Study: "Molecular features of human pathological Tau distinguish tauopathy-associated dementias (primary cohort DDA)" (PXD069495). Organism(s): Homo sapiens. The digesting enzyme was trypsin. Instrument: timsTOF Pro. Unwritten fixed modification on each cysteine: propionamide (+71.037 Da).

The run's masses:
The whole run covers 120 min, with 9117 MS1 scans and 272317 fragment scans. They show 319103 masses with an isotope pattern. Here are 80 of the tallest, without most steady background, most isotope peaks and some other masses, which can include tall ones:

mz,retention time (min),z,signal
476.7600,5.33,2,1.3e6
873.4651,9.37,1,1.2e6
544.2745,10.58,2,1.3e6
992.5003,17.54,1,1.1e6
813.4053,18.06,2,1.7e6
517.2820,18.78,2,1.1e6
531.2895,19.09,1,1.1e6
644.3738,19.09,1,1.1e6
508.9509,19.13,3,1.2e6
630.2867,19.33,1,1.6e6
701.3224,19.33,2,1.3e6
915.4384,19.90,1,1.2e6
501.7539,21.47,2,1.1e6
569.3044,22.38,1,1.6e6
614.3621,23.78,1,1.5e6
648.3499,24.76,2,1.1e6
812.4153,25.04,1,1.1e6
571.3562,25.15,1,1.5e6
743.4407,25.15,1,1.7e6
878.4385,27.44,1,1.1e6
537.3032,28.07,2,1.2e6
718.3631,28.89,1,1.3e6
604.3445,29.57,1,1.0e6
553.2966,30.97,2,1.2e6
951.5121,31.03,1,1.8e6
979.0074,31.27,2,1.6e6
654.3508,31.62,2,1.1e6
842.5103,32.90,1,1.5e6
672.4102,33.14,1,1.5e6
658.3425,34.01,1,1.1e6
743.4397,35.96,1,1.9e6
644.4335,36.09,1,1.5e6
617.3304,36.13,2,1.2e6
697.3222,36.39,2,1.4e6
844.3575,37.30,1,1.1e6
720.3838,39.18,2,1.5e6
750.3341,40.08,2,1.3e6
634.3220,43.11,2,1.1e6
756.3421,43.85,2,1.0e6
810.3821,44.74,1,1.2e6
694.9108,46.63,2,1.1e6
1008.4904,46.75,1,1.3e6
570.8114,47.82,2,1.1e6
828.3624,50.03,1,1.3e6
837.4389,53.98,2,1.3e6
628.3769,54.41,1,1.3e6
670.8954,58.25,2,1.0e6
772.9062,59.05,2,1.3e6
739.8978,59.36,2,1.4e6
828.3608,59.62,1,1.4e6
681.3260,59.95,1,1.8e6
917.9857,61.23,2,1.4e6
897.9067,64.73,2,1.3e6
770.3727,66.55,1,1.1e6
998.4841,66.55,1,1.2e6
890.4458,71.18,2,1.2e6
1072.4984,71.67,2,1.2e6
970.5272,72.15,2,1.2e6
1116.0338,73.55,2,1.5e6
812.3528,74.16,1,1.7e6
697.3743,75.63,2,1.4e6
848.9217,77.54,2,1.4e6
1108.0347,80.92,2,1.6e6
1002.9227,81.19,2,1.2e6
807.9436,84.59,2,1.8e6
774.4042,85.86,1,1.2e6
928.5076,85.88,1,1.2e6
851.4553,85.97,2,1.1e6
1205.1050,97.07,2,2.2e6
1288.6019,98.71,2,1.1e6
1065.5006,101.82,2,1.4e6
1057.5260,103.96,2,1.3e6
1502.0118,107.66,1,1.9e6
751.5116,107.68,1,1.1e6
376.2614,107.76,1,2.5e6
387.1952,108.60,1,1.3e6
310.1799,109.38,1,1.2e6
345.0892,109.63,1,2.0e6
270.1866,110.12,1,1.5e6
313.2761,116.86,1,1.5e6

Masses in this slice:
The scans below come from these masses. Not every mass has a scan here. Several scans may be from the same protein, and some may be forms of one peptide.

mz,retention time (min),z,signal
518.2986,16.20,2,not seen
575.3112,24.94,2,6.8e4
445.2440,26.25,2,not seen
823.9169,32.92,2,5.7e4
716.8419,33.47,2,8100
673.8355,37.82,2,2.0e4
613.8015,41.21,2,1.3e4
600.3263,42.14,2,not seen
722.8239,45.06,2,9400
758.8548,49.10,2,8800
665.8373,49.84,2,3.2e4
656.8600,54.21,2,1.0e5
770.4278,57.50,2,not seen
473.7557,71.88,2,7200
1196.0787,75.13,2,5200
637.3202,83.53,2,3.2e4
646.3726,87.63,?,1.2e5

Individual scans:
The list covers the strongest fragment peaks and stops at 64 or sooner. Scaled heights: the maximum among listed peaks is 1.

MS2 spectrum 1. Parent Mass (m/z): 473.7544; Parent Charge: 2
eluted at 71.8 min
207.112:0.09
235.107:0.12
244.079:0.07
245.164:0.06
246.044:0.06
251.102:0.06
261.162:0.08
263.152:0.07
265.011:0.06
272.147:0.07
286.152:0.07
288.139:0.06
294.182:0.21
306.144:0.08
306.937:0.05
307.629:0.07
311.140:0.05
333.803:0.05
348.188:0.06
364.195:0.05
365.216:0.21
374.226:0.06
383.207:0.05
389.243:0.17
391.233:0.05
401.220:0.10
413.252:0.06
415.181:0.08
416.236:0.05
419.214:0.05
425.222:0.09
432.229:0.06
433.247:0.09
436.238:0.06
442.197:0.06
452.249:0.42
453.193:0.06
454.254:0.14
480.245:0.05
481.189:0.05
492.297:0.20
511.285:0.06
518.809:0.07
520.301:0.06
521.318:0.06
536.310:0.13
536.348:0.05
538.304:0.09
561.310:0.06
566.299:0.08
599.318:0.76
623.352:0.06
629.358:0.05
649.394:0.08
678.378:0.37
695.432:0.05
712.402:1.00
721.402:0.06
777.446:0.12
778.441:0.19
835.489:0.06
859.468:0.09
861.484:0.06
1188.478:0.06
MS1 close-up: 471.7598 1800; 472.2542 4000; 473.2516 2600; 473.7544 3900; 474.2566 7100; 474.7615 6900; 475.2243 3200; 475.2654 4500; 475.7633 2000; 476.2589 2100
Call: SFLFSAFK (0.99)
Ion assignments:
| m/z | ion |
|---|---|
| 207.112 | a2+ |
| 235.107 | b2+ |
| 294.182 | y2+ |
| 306.144 | internal-FSA |
| 348.188 | b3+ |
| 365.216 | y3+ |
| 452.249 | y4+ |
| 599.318 | y5+ |
| 712.402 | y6+ |
| 859.468 | y7+ |

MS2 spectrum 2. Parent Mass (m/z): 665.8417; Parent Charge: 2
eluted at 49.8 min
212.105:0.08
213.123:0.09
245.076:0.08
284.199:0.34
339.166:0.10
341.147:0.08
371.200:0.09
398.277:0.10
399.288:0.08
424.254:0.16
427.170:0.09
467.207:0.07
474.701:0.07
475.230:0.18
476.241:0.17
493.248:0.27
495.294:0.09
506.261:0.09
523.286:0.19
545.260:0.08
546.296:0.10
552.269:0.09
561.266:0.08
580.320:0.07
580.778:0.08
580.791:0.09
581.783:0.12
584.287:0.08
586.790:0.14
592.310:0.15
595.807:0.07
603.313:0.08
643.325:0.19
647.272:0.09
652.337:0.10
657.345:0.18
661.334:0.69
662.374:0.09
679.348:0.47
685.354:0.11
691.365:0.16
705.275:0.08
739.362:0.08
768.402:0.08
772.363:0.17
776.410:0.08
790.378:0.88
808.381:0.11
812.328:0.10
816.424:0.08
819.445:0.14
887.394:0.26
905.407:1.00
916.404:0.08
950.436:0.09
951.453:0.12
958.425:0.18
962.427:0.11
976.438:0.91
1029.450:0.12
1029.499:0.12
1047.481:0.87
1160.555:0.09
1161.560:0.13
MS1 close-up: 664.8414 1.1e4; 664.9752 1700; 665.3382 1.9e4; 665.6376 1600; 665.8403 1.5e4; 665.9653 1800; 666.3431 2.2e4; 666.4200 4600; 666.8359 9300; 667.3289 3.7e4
Call: GILAADES(-18.01)VGSMAK (0.60); alternatively GILAADE(-18.01)SVGSMAK (0.15); alternatively GILAAD(-18.01)ESVGSMAK (0.10)
Positional isomers that this scan does not fully resolve.
Ion assignments for the first candidate:
| m/z | ion |
|---|---|
| 245.076 | internal-DE |
| 284.199 | b3+ |
| 475.230 | y5-H2O+ |
| 493.248 | y5+ |
| 523.286 | b6-H2O+ |
| 580.778 | y12++ |
| 592.310 | y6+ |
| 643.325 | y7-H2O+ |
| 652.337 | b7-H2O+ |
| 661.334 | y7+ |
| 739.362 | b8+ |
| 772.363 | y8-H2O+ |
| 790.378 | y8+ |
| 887.394 | y9-H2O+ |
| 905.407 | y9+ |
| 958.425 | y10-H2O+ |
| 976.438 | y10+ |
| 1029.450 | y11-H2O+ |
| 1047.481 | y11+ |
| 1160.555 | y12+ |
| 1161.560 | y12+ 13C |

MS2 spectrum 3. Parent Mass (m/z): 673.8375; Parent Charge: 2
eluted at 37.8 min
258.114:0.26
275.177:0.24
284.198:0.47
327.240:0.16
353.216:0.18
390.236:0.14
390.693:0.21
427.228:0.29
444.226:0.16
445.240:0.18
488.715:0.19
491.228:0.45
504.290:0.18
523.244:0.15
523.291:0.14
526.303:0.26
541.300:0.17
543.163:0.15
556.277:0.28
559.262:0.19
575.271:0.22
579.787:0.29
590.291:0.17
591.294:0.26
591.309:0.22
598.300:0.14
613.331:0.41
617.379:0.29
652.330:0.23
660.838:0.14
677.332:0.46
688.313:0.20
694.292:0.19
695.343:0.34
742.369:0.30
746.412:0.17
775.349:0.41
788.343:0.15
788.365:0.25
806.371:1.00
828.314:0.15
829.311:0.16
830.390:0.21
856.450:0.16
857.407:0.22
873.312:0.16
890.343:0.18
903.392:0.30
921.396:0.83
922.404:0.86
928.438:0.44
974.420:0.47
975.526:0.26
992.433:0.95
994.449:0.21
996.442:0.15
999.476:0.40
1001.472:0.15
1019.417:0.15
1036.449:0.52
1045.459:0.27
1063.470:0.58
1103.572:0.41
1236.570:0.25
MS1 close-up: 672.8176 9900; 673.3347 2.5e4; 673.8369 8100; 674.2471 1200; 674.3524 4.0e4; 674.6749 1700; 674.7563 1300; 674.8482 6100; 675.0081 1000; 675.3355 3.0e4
Call: GILAADESVGS(-18.01)M(+15.99)AK (0.85)
Ion assignments:
| m/z | ion |
|---|---|
| 284.198 | b3+ |
| 427.228 | y5-CH4SO+ |
| 491.228 | y5+ |
| 523.244 | y11-H2O++ |
| 523.291 | b6-H2O+ |
| 541.300 | b6+ |
| 579.787 | y12-H2O++ |
| 590.291 | y6+ |
| 613.331 | y7-CH4SO+ |
| 652.330 | b7-H2O+ |
| 677.332 | y7+ |
| 742.369 | y8-CH4SO+ |
| 788.365 | y8-H2O+ |
| 806.371 | y8+ |
| 856.450 | b9+ |
| 903.392 | y9-H2O+ |
| 921.396 | y9+ |
| 922.404 | y9+ 13C |
| 928.438 | y10-CH4SO+ |
| 974.420 | y10-H2O+ |
| 992.433 | y10+ |
| 999.476 | y11-CH4SO+ |
| 1045.459 | y11-H2O+ |
| 1063.470 | y11+ |

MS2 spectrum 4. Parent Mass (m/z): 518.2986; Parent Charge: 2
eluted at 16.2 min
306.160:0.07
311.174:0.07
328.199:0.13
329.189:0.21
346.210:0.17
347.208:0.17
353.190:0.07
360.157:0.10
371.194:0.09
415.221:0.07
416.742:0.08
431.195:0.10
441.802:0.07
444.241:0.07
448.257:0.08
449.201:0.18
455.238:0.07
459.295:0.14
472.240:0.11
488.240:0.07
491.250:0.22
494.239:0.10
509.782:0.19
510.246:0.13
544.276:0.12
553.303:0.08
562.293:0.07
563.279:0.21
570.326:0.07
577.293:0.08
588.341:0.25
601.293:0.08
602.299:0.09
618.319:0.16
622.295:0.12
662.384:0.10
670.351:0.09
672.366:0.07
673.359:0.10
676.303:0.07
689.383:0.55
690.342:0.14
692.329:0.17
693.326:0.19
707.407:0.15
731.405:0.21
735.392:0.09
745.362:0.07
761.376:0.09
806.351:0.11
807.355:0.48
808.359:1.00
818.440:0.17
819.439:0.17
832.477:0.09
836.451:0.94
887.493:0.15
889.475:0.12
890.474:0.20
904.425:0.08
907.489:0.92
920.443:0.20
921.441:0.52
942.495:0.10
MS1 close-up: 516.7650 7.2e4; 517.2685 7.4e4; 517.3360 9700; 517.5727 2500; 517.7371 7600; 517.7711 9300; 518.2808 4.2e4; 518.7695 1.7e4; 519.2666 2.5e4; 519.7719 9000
Call: KAFTELQAK (0.99)
Ion assignments:
| m/z | ion |
|---|---|
| 328.199 | y3-H2O+ |
| 346.210 | y3+ |
| 347.208 | b3+ |
| 371.194 | internal-ELQ |
| 448.257 | b4+ |
| 449.201 | internal-AFTE |
| 459.295 | y4+ |
| 472.240 | internal-TELQ |
| 491.250 | internal-FTEL |
| 509.782 | precursor-NH3++ |
| 570.326 | y5-H2O+ |
| 577.293 | b5+ |
| 588.341 | y5+ |
| 672.366 | b6-H2O+ |
| 673.359 | b6-NH3+ |
| 689.383 | y6+ |
| 818.440 | b7+ |
| 819.439 | y7-NH3+ |
| 836.451 | y7+ |
| 889.475 | b8+ |
| 890.474 | y8-NH3+ |
| 907.489 | y8+ |

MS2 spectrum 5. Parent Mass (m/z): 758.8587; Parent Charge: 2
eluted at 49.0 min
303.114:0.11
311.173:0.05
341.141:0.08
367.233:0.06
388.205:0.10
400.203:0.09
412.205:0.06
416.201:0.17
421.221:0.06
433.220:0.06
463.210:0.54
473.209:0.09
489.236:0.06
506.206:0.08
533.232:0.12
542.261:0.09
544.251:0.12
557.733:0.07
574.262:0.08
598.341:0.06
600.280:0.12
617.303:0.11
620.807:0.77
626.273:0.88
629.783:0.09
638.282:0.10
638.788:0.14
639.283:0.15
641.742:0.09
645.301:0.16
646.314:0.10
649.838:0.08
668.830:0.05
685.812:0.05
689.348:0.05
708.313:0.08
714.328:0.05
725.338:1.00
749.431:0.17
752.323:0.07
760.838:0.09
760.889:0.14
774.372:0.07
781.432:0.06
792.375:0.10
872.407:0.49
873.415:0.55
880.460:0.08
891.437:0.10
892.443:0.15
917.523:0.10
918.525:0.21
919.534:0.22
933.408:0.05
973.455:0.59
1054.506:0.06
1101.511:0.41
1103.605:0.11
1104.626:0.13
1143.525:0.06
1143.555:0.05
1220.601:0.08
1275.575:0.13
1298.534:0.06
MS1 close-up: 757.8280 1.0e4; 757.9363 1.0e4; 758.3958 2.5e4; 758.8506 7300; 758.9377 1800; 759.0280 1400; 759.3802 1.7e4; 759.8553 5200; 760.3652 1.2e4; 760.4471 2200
Call: YIGEYVDGRMEGK (0.65)
Ion assignments:
| m/z | ion |
|---|---|
| 463.210 | b4+ |
| 626.273 | b5+ |
| 685.812 | b12++ |
| 725.338 | b6+ |
| 774.372 | y7-H2O+ |
| 792.375 | y7+ |
| 873.415 | y8-H2O+ |
| 891.437 | y8+ |
| 1054.506 | y9+ |

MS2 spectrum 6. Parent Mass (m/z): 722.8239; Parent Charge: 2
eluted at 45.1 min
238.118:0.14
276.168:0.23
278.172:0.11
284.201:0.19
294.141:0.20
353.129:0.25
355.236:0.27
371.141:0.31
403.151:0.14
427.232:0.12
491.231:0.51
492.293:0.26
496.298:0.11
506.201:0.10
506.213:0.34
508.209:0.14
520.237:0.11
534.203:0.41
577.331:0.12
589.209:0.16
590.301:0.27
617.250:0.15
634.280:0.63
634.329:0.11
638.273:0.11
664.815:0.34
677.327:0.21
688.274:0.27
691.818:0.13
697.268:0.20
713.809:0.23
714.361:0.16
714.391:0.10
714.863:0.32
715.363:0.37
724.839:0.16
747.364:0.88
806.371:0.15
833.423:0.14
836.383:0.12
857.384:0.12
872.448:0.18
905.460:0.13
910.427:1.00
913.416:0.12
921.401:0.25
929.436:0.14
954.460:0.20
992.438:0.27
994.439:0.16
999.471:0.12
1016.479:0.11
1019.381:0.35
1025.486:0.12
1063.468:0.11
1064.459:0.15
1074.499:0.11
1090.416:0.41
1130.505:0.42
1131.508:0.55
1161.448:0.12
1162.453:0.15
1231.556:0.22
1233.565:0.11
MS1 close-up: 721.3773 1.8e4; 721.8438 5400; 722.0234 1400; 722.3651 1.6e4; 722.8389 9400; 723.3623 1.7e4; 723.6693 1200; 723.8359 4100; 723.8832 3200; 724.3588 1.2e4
Relative to scan 3, this peptide measures about 97.97 Da heavier. Recurring here: that scan's b3+. Shifted by that mass: that scan's y5+ to 589.209, y6+ to 688.274, y9+ to 1019.381, y10+ to 1090.416, y11+ to 1161.448.
Call: GILAADESVGS(+79.97)M(+15.99)AK (0.95)
Ion assignments:
| m/z | ion |
|---|---|
| 284.201 | b3+ |
| 355.236 | b4+ |
| 403.151 | internal-ADES |
| 491.231 | y5-H3PO4+ |
| 589.209 | y5+ |
| 590.301 | y6-H3PO4+ |
| 677.327 | y7-H3PO4+ |
| 688.274 | y6+ |
| 713.809 | precursor-H2O++ |
| 806.371 | y8-H3PO4+ |
| 921.401 | y9-H3PO4+ |
| 992.438 | y10-H3PO4+ |
| 1019.381 | y9+ |
| 1063.468 | y11-H3PO4+ |
| 1090.416 | y10+ |
| 1161.448 | y11+ |
| 1162.453 | y11+ 13C |

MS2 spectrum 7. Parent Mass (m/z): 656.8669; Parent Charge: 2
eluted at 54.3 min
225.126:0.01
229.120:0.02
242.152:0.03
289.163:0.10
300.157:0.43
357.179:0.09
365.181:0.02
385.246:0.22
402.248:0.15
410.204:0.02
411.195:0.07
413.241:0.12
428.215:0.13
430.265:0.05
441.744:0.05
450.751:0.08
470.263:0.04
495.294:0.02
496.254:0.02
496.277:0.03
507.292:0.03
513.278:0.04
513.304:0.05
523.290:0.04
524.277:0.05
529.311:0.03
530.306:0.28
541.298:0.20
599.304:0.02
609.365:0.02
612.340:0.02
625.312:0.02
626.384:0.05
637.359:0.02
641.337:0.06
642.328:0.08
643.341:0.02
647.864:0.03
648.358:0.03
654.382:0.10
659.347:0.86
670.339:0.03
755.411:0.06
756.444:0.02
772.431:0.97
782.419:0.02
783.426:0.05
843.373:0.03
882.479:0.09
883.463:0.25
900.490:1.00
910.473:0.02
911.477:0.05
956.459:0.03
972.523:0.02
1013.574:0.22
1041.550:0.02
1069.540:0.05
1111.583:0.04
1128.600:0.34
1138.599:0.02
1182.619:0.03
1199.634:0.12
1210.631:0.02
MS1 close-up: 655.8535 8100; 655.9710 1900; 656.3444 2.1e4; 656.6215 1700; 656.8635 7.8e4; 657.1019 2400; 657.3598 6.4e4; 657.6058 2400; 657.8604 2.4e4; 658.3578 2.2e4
Call: LADIQIEQLNR (0.99)
Ion assignments:
| m/z | ion |
|---|---|
| 229.120 | internal-DI |
| 242.152 | internal-IQ |
| 289.163 | y2+ |
| 300.157 | b3+ |
| 357.179 | internal-DIQ |
| 385.246 | a4+ |
| 402.248 | y3+ |
| 413.241 | b4+ |
| 428.215 | internal-ADIQ |
| 441.744 | y7-H2O++ |
| 450.751 | y7++ |
| 470.263 | internal-DIQI |
| 507.292 | y8++ |
| 513.278 | y4-NH3+ |
| 513.304 | a5+ |
| 523.290 | b5-H2O+ |
| 524.277 | b5-NH3+ |
| 530.306 | y4+ |
| 541.298 | b5+ |
| 626.384 | a6+ |
| 637.359 | b6-NH3+ |
| 641.337 | y5-H2O+ |
| 642.328 | y5-NH3+ |
| 647.864 | precursor-H2O++ |
| 648.358 | precursor-NH3++ |
| 654.382 | b6+ |
| 659.347 | y5+ |
| 755.411 | y6-NH3+ |
| 772.431 | y6+ |
| 783.426 | b7+ |
| 882.479 | y7-H2O+ |
| 883.463 | y7-NH3+ |
| 900.490 | y7+ |
| 911.477 | b8+ |
| 1013.574 | y8+ |
| 1111.583 | y9-NH3+ |
| 1128.600 | y9+ |
| 1138.599 | b10+ |
| 1182.619 | y10-NH3+ |
| 1199.634 | y10+ |

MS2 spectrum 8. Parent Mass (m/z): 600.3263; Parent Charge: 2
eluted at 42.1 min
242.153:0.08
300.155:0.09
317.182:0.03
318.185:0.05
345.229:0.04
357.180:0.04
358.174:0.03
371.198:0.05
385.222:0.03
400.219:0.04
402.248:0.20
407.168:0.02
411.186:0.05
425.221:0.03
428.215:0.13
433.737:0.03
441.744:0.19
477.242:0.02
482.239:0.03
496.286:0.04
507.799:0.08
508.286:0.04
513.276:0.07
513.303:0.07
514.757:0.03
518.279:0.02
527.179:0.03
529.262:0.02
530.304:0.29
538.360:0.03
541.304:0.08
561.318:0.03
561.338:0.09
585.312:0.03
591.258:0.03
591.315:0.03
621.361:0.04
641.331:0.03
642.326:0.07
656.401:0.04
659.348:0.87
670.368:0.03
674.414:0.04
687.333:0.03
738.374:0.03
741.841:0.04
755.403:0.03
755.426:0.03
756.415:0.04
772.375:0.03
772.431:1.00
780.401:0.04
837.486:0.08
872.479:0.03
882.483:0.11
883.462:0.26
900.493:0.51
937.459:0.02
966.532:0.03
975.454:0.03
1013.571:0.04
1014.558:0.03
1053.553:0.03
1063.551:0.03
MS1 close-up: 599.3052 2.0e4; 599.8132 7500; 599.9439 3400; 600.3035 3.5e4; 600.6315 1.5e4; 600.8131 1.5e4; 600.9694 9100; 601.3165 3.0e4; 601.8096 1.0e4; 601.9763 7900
Compared with scan 7, this peptide measures about 113.08 Da lighter. The peaks in common include scan 7's y3+, y4+, y5+, y6+, y7+ and y8+. Shifted by that mass: scan 7's b4+ to 300.155 (b3+ here), b5+ to 428.215 (b4+ here), b6+ to 541.304 (b5+ here).
Call: ADIQIEQLNR (0.99)
Ion assignments:
| m/z | ion |
|---|---|
| 242.153 | internal-IQ |
| 300.155 | b3+ |
| 357.180 | internal-DIQ |
| 385.222 | y3-NH3+ |
| 400.219 | a4+ |
| 402.248 | y3+ |
| 411.186 | b4-NH3+ |
| 428.215 | b4+ |
| 441.744 | y7-H2O++ |
| 513.276 | y4-NH3+ |
| 513.303 | a5+ |
| 530.304 | y4+ |
| 541.304 | b5+ |
| 591.315 | precursor-H2O++ |
| 641.331 | y5-H2O+ |
| 642.326 | y5-NH3+ |
| 659.348 | y5+ |
| 755.403 | y6-NH3+ |
| 772.431 | y6+ |
| 780.401 | b7-H2O+ |
| 882.483 | y7-H2O+ |
| 883.462 | y7-NH3+ |
| 900.493 | y7+ |
| 1013.571 | y8+ |

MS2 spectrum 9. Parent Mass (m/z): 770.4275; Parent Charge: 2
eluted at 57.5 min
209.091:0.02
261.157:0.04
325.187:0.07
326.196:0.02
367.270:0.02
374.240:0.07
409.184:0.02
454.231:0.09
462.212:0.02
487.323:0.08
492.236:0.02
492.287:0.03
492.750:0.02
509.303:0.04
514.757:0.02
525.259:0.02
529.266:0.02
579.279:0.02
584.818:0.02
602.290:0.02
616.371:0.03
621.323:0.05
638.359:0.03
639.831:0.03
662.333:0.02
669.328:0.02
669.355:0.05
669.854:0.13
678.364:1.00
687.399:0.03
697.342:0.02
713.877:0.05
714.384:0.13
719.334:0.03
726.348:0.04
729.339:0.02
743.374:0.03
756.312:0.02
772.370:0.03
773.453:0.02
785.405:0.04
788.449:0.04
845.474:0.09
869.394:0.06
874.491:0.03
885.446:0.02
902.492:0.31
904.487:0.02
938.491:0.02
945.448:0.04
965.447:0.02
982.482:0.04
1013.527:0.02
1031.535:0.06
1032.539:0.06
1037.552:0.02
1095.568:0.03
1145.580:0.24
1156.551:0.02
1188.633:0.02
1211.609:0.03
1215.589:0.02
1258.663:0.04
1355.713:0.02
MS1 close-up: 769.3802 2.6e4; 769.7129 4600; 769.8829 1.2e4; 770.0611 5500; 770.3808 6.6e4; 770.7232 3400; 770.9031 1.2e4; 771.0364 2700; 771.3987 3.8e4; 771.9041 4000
Call: LAPLNEGGTAELLNK (0.99)
Ion assignments:
| m/z | ion |
|---|---|
| 261.157 | y2+ |
| 325.187 | internal-PLN |
| 374.240 | y3+ |
| 454.231 | internal-PLNE |
| 487.323 | y4+ |
| 492.287 | b5-NH3+ |
| 509.303 | b5+ |
| 616.371 | y5+ |
| 621.323 | b6-NH3+ |
| 638.359 | b6+ |
| 669.355 | y13-H2O++ |
| 669.854 | y13-NH3++ |
| 678.364 | y13++ |
| 687.399 | y6+ |
| 713.877 | y14++ |
| 788.449 | y7+ |
| 845.474 | y8+ |
| 902.492 | y9+ |
| 1013.527 | y10-H2O+ |
| 1031.535 | y10+ |
| 1032.539 | y10+ 13C |
| 1145.580 | y11+ |
| 1258.663 | y12+ |
| 1355.713 | y13+ |

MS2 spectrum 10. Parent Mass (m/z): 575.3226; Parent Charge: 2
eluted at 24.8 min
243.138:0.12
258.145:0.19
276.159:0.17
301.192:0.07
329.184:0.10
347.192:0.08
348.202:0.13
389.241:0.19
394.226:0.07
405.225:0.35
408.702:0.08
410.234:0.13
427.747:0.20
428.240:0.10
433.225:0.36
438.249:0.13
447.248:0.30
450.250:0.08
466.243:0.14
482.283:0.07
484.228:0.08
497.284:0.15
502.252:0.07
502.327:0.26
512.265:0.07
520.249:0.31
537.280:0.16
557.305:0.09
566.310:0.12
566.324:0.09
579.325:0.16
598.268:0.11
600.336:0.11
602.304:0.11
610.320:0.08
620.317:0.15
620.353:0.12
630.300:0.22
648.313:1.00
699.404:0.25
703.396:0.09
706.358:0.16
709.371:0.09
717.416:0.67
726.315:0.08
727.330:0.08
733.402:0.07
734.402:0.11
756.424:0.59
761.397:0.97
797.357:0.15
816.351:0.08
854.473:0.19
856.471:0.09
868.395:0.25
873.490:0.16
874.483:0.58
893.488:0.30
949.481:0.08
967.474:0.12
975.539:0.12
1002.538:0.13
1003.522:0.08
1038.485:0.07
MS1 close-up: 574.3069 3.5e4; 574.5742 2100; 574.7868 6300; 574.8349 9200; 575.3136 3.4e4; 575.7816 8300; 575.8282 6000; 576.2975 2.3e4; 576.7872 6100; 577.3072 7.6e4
Call: (-18.01)-EAIHSQLLEK (0.70)
Ion assignments:
| m/z | ion |
|---|---|
| 258.145 | y2-H2O+ |
| 276.159 | y2+ |
| 329.184 | internal-SQL |
| 389.241 | y3+ |
| 405.225 | a4+ |
| 427.747 | y7++ |
| 433.225 | b4+ |
| 466.243 | internal-IHSQ |
| 502.327 | y4+ |
| 520.249 | b5+ |
| 566.310 | precursor-H2O++ |
| 620.317 | a6+ |
| 630.300 | b6-H2O+ |
| 648.313 | b6+ |
| 699.404 | y6-H2O+ |
| 717.416 | y6+ |
| 733.402 | a7+ |
| 761.397 | b7+ |
| 854.473 | y7+ |
| 856.471 | b8-H2O+ |
| 874.483 | b8+ |
| 1003.522 | b9+ |

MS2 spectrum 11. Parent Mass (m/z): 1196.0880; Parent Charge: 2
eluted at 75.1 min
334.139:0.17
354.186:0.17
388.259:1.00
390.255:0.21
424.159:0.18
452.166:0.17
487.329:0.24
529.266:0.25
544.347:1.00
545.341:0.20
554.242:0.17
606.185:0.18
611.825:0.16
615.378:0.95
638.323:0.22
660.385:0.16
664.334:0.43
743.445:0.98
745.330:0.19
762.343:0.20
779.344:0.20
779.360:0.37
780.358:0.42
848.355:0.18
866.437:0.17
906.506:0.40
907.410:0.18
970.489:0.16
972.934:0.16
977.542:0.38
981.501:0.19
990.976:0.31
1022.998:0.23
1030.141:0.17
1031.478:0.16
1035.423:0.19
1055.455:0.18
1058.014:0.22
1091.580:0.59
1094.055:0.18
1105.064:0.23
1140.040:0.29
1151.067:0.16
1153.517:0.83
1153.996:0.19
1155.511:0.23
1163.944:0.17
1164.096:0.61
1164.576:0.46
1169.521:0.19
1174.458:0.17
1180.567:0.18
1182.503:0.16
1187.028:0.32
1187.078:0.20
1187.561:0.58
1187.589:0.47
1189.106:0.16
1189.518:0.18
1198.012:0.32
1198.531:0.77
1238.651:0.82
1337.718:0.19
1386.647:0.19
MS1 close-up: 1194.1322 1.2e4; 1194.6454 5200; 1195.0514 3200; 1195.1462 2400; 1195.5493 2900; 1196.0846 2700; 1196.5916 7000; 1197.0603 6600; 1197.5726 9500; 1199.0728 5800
Call: IYASQTDQM(+15.99)VFNAYQAGVGALK (0.99)
Ion assignments:
| m/z | ion |
|---|---|
| 388.259 | y4+ |
| 487.329 | y5+ |
| 544.347 | y6+ |
| 615.378 | y7+ |
| 664.334 | b6+ |
| 743.445 | y8+ |
| 762.343 | b7-NH3+ |
| 779.360 | b7+ |
| 906.506 | y9+ |
| 907.410 | b8+ |
| 977.542 | y10+ |
| 1058.014 | y20++ |
| 1091.580 | y11+ |
| 1153.517 | b10+ |
| 1164.096 | precursor-CH4SO++ |
| 1187.078 | precursor-H2O++ |
| 1187.561 | precursor-NH3++ |
| 1187.589 | precursor-H2O++ 13C |
| 1238.651 | y12+ |
| 1337.718 | y13+ |

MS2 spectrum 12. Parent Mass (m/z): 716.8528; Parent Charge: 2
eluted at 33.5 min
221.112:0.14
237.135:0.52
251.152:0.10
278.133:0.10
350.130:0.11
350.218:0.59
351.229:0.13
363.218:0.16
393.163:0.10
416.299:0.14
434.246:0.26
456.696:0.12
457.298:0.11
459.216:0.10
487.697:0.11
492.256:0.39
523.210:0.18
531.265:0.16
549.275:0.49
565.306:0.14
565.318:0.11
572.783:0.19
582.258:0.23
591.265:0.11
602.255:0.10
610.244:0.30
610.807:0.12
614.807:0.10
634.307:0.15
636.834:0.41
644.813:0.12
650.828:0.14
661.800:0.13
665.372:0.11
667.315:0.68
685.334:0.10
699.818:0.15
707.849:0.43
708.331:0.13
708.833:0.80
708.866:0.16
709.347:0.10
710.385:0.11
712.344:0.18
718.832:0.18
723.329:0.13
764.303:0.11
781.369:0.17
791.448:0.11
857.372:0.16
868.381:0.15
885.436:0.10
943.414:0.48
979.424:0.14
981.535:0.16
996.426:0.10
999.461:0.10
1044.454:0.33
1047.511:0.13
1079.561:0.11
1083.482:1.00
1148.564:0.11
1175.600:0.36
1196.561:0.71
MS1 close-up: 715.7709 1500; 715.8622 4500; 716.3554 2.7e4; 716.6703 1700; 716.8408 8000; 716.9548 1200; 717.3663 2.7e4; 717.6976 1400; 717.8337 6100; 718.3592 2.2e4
Call: VHISQSTMDCLK (0.99)
Ion assignments:
| m/z | ion |
|---|---|
| 237.135 | b2+ |
| 251.152 | internal-HI |
| 350.218 | b3+ |
| 434.246 | y3+ |
| 531.265 | y4-H2O+ |
| 549.275 | y4+ |
| 565.306 | b5+ |
| 667.315 | y11++ |
| 707.849 | precursor-H2O++ |
| 708.331 | precursor-NH3++ |
| 781.369 | y6+ |
| 868.381 | y7+ |
| 979.424 | y8-NH3+ |
| 999.461 | b9+ |
| 1083.482 | y9+ |
| 1196.561 | y10+ |

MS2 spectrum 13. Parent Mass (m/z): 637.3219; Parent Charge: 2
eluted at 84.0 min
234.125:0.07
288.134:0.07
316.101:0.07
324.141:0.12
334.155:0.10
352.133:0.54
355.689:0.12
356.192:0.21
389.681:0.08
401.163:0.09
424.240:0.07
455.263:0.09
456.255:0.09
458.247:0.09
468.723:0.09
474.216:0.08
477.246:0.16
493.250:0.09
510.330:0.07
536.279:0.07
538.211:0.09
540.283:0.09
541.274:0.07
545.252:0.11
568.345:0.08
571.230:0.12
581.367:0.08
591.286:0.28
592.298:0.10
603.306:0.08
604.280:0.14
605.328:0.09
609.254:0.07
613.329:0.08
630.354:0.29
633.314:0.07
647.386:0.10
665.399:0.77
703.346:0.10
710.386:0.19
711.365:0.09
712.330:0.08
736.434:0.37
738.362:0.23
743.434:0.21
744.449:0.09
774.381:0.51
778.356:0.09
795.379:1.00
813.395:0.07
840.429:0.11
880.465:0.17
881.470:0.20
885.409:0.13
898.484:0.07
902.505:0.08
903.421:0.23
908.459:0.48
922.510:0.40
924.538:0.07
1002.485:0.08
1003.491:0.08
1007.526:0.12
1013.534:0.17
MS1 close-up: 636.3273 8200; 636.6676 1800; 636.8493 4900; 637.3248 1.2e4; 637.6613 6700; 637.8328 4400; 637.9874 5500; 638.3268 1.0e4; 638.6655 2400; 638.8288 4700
Call: M(+15.99)GFWAPLVLSH (0.99)
Ion assignments:
| m/z | ion |
|---|---|
| 288.134 | b3-CH4SO+ |
| 324.141 | a3+ |
| 352.133 | b3+ |
| 356.192 | y3+ |
| 455.263 | y4+ |
| 474.216 | b4-CH4SO+ |
| 510.330 | internal-PLVLS |
| 538.211 | b4+ |
| 545.252 | b5-CH4SO+ |
| 568.345 | y5+ |
| 605.328 | precursor-CH4SO++ |
| 609.254 | b5+ |
| 647.386 | y6-H2O+ |
| 665.399 | y6+ |
| 736.434 | y7+ |
| 922.510 | y8+ |
| 1013.534 | b9-H2O+ |

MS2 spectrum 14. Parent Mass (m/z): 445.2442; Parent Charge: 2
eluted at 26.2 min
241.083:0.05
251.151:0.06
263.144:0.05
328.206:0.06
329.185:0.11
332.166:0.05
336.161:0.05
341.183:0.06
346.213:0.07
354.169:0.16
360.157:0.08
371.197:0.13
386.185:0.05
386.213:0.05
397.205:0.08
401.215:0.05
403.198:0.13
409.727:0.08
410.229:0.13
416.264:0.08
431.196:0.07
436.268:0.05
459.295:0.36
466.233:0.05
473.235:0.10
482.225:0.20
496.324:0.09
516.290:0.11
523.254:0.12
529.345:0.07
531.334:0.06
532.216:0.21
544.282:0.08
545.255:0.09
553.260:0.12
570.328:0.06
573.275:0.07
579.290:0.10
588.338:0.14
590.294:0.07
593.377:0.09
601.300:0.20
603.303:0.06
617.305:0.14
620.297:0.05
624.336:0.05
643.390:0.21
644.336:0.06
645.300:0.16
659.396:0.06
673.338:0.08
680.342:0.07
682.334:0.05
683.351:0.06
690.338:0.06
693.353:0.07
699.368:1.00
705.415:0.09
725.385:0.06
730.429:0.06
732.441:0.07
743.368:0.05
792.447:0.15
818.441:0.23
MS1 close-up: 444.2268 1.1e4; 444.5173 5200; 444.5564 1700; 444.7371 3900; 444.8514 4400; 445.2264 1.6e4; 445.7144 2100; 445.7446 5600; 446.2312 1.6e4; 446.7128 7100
Compared with scan 4, this peptide measures about 146.11 Da lighter. Recurring here: that scan's y3+, y4+ and y5+. Shifted by that mass: that scan's b8+ to 743.368 (b7+ here).
Call: AFT(-18.01)ELQAK (0.85)
Ion assignments:
| m/z | ion |
|---|---|
| 329.185 | y3-NH3+ |
| 346.213 | y3+ |
| 401.215 | y7-NH3++ |
| 403.198 | a4+ |
| 409.727 | y7++ |
| 431.196 | b4+ |
| 459.295 | y4+ |
| 544.282 | b5+ |
| 570.328 | y5-H2O+ |
| 588.338 | y5+ |
| 743.368 | b7+ |
| 818.441 | y7+ |

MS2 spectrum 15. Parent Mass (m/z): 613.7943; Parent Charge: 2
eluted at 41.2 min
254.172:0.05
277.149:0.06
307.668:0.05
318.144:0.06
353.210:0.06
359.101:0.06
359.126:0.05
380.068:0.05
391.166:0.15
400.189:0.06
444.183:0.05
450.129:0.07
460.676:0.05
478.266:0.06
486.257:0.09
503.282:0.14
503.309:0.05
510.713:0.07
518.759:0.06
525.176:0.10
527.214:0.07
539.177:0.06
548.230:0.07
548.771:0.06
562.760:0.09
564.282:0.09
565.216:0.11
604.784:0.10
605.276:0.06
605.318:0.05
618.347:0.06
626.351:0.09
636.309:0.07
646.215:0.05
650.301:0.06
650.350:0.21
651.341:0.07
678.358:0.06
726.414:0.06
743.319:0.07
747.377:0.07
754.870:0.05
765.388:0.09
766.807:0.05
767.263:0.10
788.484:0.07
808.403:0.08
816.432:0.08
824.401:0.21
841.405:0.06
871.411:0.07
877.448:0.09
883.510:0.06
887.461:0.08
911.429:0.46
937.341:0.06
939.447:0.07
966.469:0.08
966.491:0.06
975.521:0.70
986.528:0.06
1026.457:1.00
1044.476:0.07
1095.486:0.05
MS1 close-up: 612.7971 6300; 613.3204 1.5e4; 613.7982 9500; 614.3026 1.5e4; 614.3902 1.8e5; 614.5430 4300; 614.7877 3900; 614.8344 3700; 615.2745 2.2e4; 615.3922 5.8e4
Call: TVDSCFQDLK (0.99)
Ion assignments:
| m/z | ion |
|---|---|
| 486.257 | y4-NH3+ |
| 503.282 | y4+ |
| 604.784 | precursor-H2O++ |
| 605.276 | precursor-NH3++ |
| 650.350 | y5+ |
| 824.401 | y6+ |
| 911.429 | y7+ |
| 1026.457 | y8+ |

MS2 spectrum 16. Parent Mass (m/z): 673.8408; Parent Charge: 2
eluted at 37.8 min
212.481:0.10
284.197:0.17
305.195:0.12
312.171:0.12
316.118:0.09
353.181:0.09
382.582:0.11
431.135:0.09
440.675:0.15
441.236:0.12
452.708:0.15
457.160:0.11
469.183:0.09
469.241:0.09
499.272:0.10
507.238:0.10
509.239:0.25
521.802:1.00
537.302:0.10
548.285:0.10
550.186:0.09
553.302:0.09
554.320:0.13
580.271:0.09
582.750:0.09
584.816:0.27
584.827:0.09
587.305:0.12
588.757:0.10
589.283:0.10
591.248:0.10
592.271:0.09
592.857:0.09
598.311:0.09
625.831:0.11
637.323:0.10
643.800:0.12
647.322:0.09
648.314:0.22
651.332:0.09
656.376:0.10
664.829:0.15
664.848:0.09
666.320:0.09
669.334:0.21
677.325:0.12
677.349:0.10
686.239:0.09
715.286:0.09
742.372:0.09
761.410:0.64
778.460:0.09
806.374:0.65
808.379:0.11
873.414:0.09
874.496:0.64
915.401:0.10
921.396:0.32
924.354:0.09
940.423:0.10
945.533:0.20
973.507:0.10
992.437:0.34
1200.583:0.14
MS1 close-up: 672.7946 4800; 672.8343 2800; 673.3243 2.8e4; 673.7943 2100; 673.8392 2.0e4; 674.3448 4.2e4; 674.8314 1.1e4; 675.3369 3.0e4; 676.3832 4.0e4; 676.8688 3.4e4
Call: GILAADES(-18.01)VGSM(+15.99)AK (0.35)
Ion assignments:
| m/z | ion |
|---|---|
| 284.197 | b3+ |
| 509.239 | y5+ |
| 580.271 | y12-NH3++ |
| 664.829 | precursor-H2O++ |
| 677.325 | y7+ |
| 742.372 | y8-CH4SO+ |
| 806.374 | y8+ |
| 921.396 | y9+ |
| 992.437 | y10+ |

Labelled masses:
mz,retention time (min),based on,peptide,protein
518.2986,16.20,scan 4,KAFTELQAK,PFDN1
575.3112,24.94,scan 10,(-18.01)-EAIHSQLLEK (uncertain),"PFDN1, if the peptide is right"
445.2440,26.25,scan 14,AFT(-18.01)ELQAK,PFDN1
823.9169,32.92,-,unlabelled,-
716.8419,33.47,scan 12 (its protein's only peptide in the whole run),VHISQSTMDCLK,ADCY3 (rests on one peptide)
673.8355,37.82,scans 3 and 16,GILAADESVGS(-18.01)M(+15.99)AK,ALDOC
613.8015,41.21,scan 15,TVDSCFQDLK,LZTFL1
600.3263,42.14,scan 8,ADIQIEQLNR,PFDN1
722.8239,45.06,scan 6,GILAADESVGS(+79.97)M(+15.99)AK,ALDOC
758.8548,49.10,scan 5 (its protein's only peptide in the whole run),YIGEYVDGRMEGK (uncertain),"MORN5, if the peptide is right (rests on one peptide)"
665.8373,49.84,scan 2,GILAADES(-18.01)VGSMAK (site uncertain),ALDOC
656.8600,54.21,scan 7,LADIQIEQLNR,PFDN1
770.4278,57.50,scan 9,LAPLNEGGTAELLNK,LZTFL1
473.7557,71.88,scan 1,SFLFSAFK,CHMP7
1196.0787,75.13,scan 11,IYASQTDQM(+15.99)VFNAYQAGVGALK,CHMP7
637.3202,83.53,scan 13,M(+15.99)GFWAPLVLSH,CHMP7
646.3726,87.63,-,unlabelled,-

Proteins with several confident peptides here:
- Scans 1, 11 and 13: 3 peptides of Charged multivesicular body protein 7 (CHMP7, Q8WUX9). These scans cover residues 32-39, 53-63 and 312-333 of its 453 residues.
- Scans 4, 7, 8 and 14: 4 peptides of Prefoldin subunit 1 (PFDN1, O60925). These scans cover residues 11-19 and 29-39 of its 122 residues. Scan 10 may belong here too.
- Scans 9 and 15: 2 peptides of Leucine zipper transcription factor-like protein 1 (LZTFL1, Q9NQ48). These scans cover residues 31-40 and 138-152 of its 299 residues.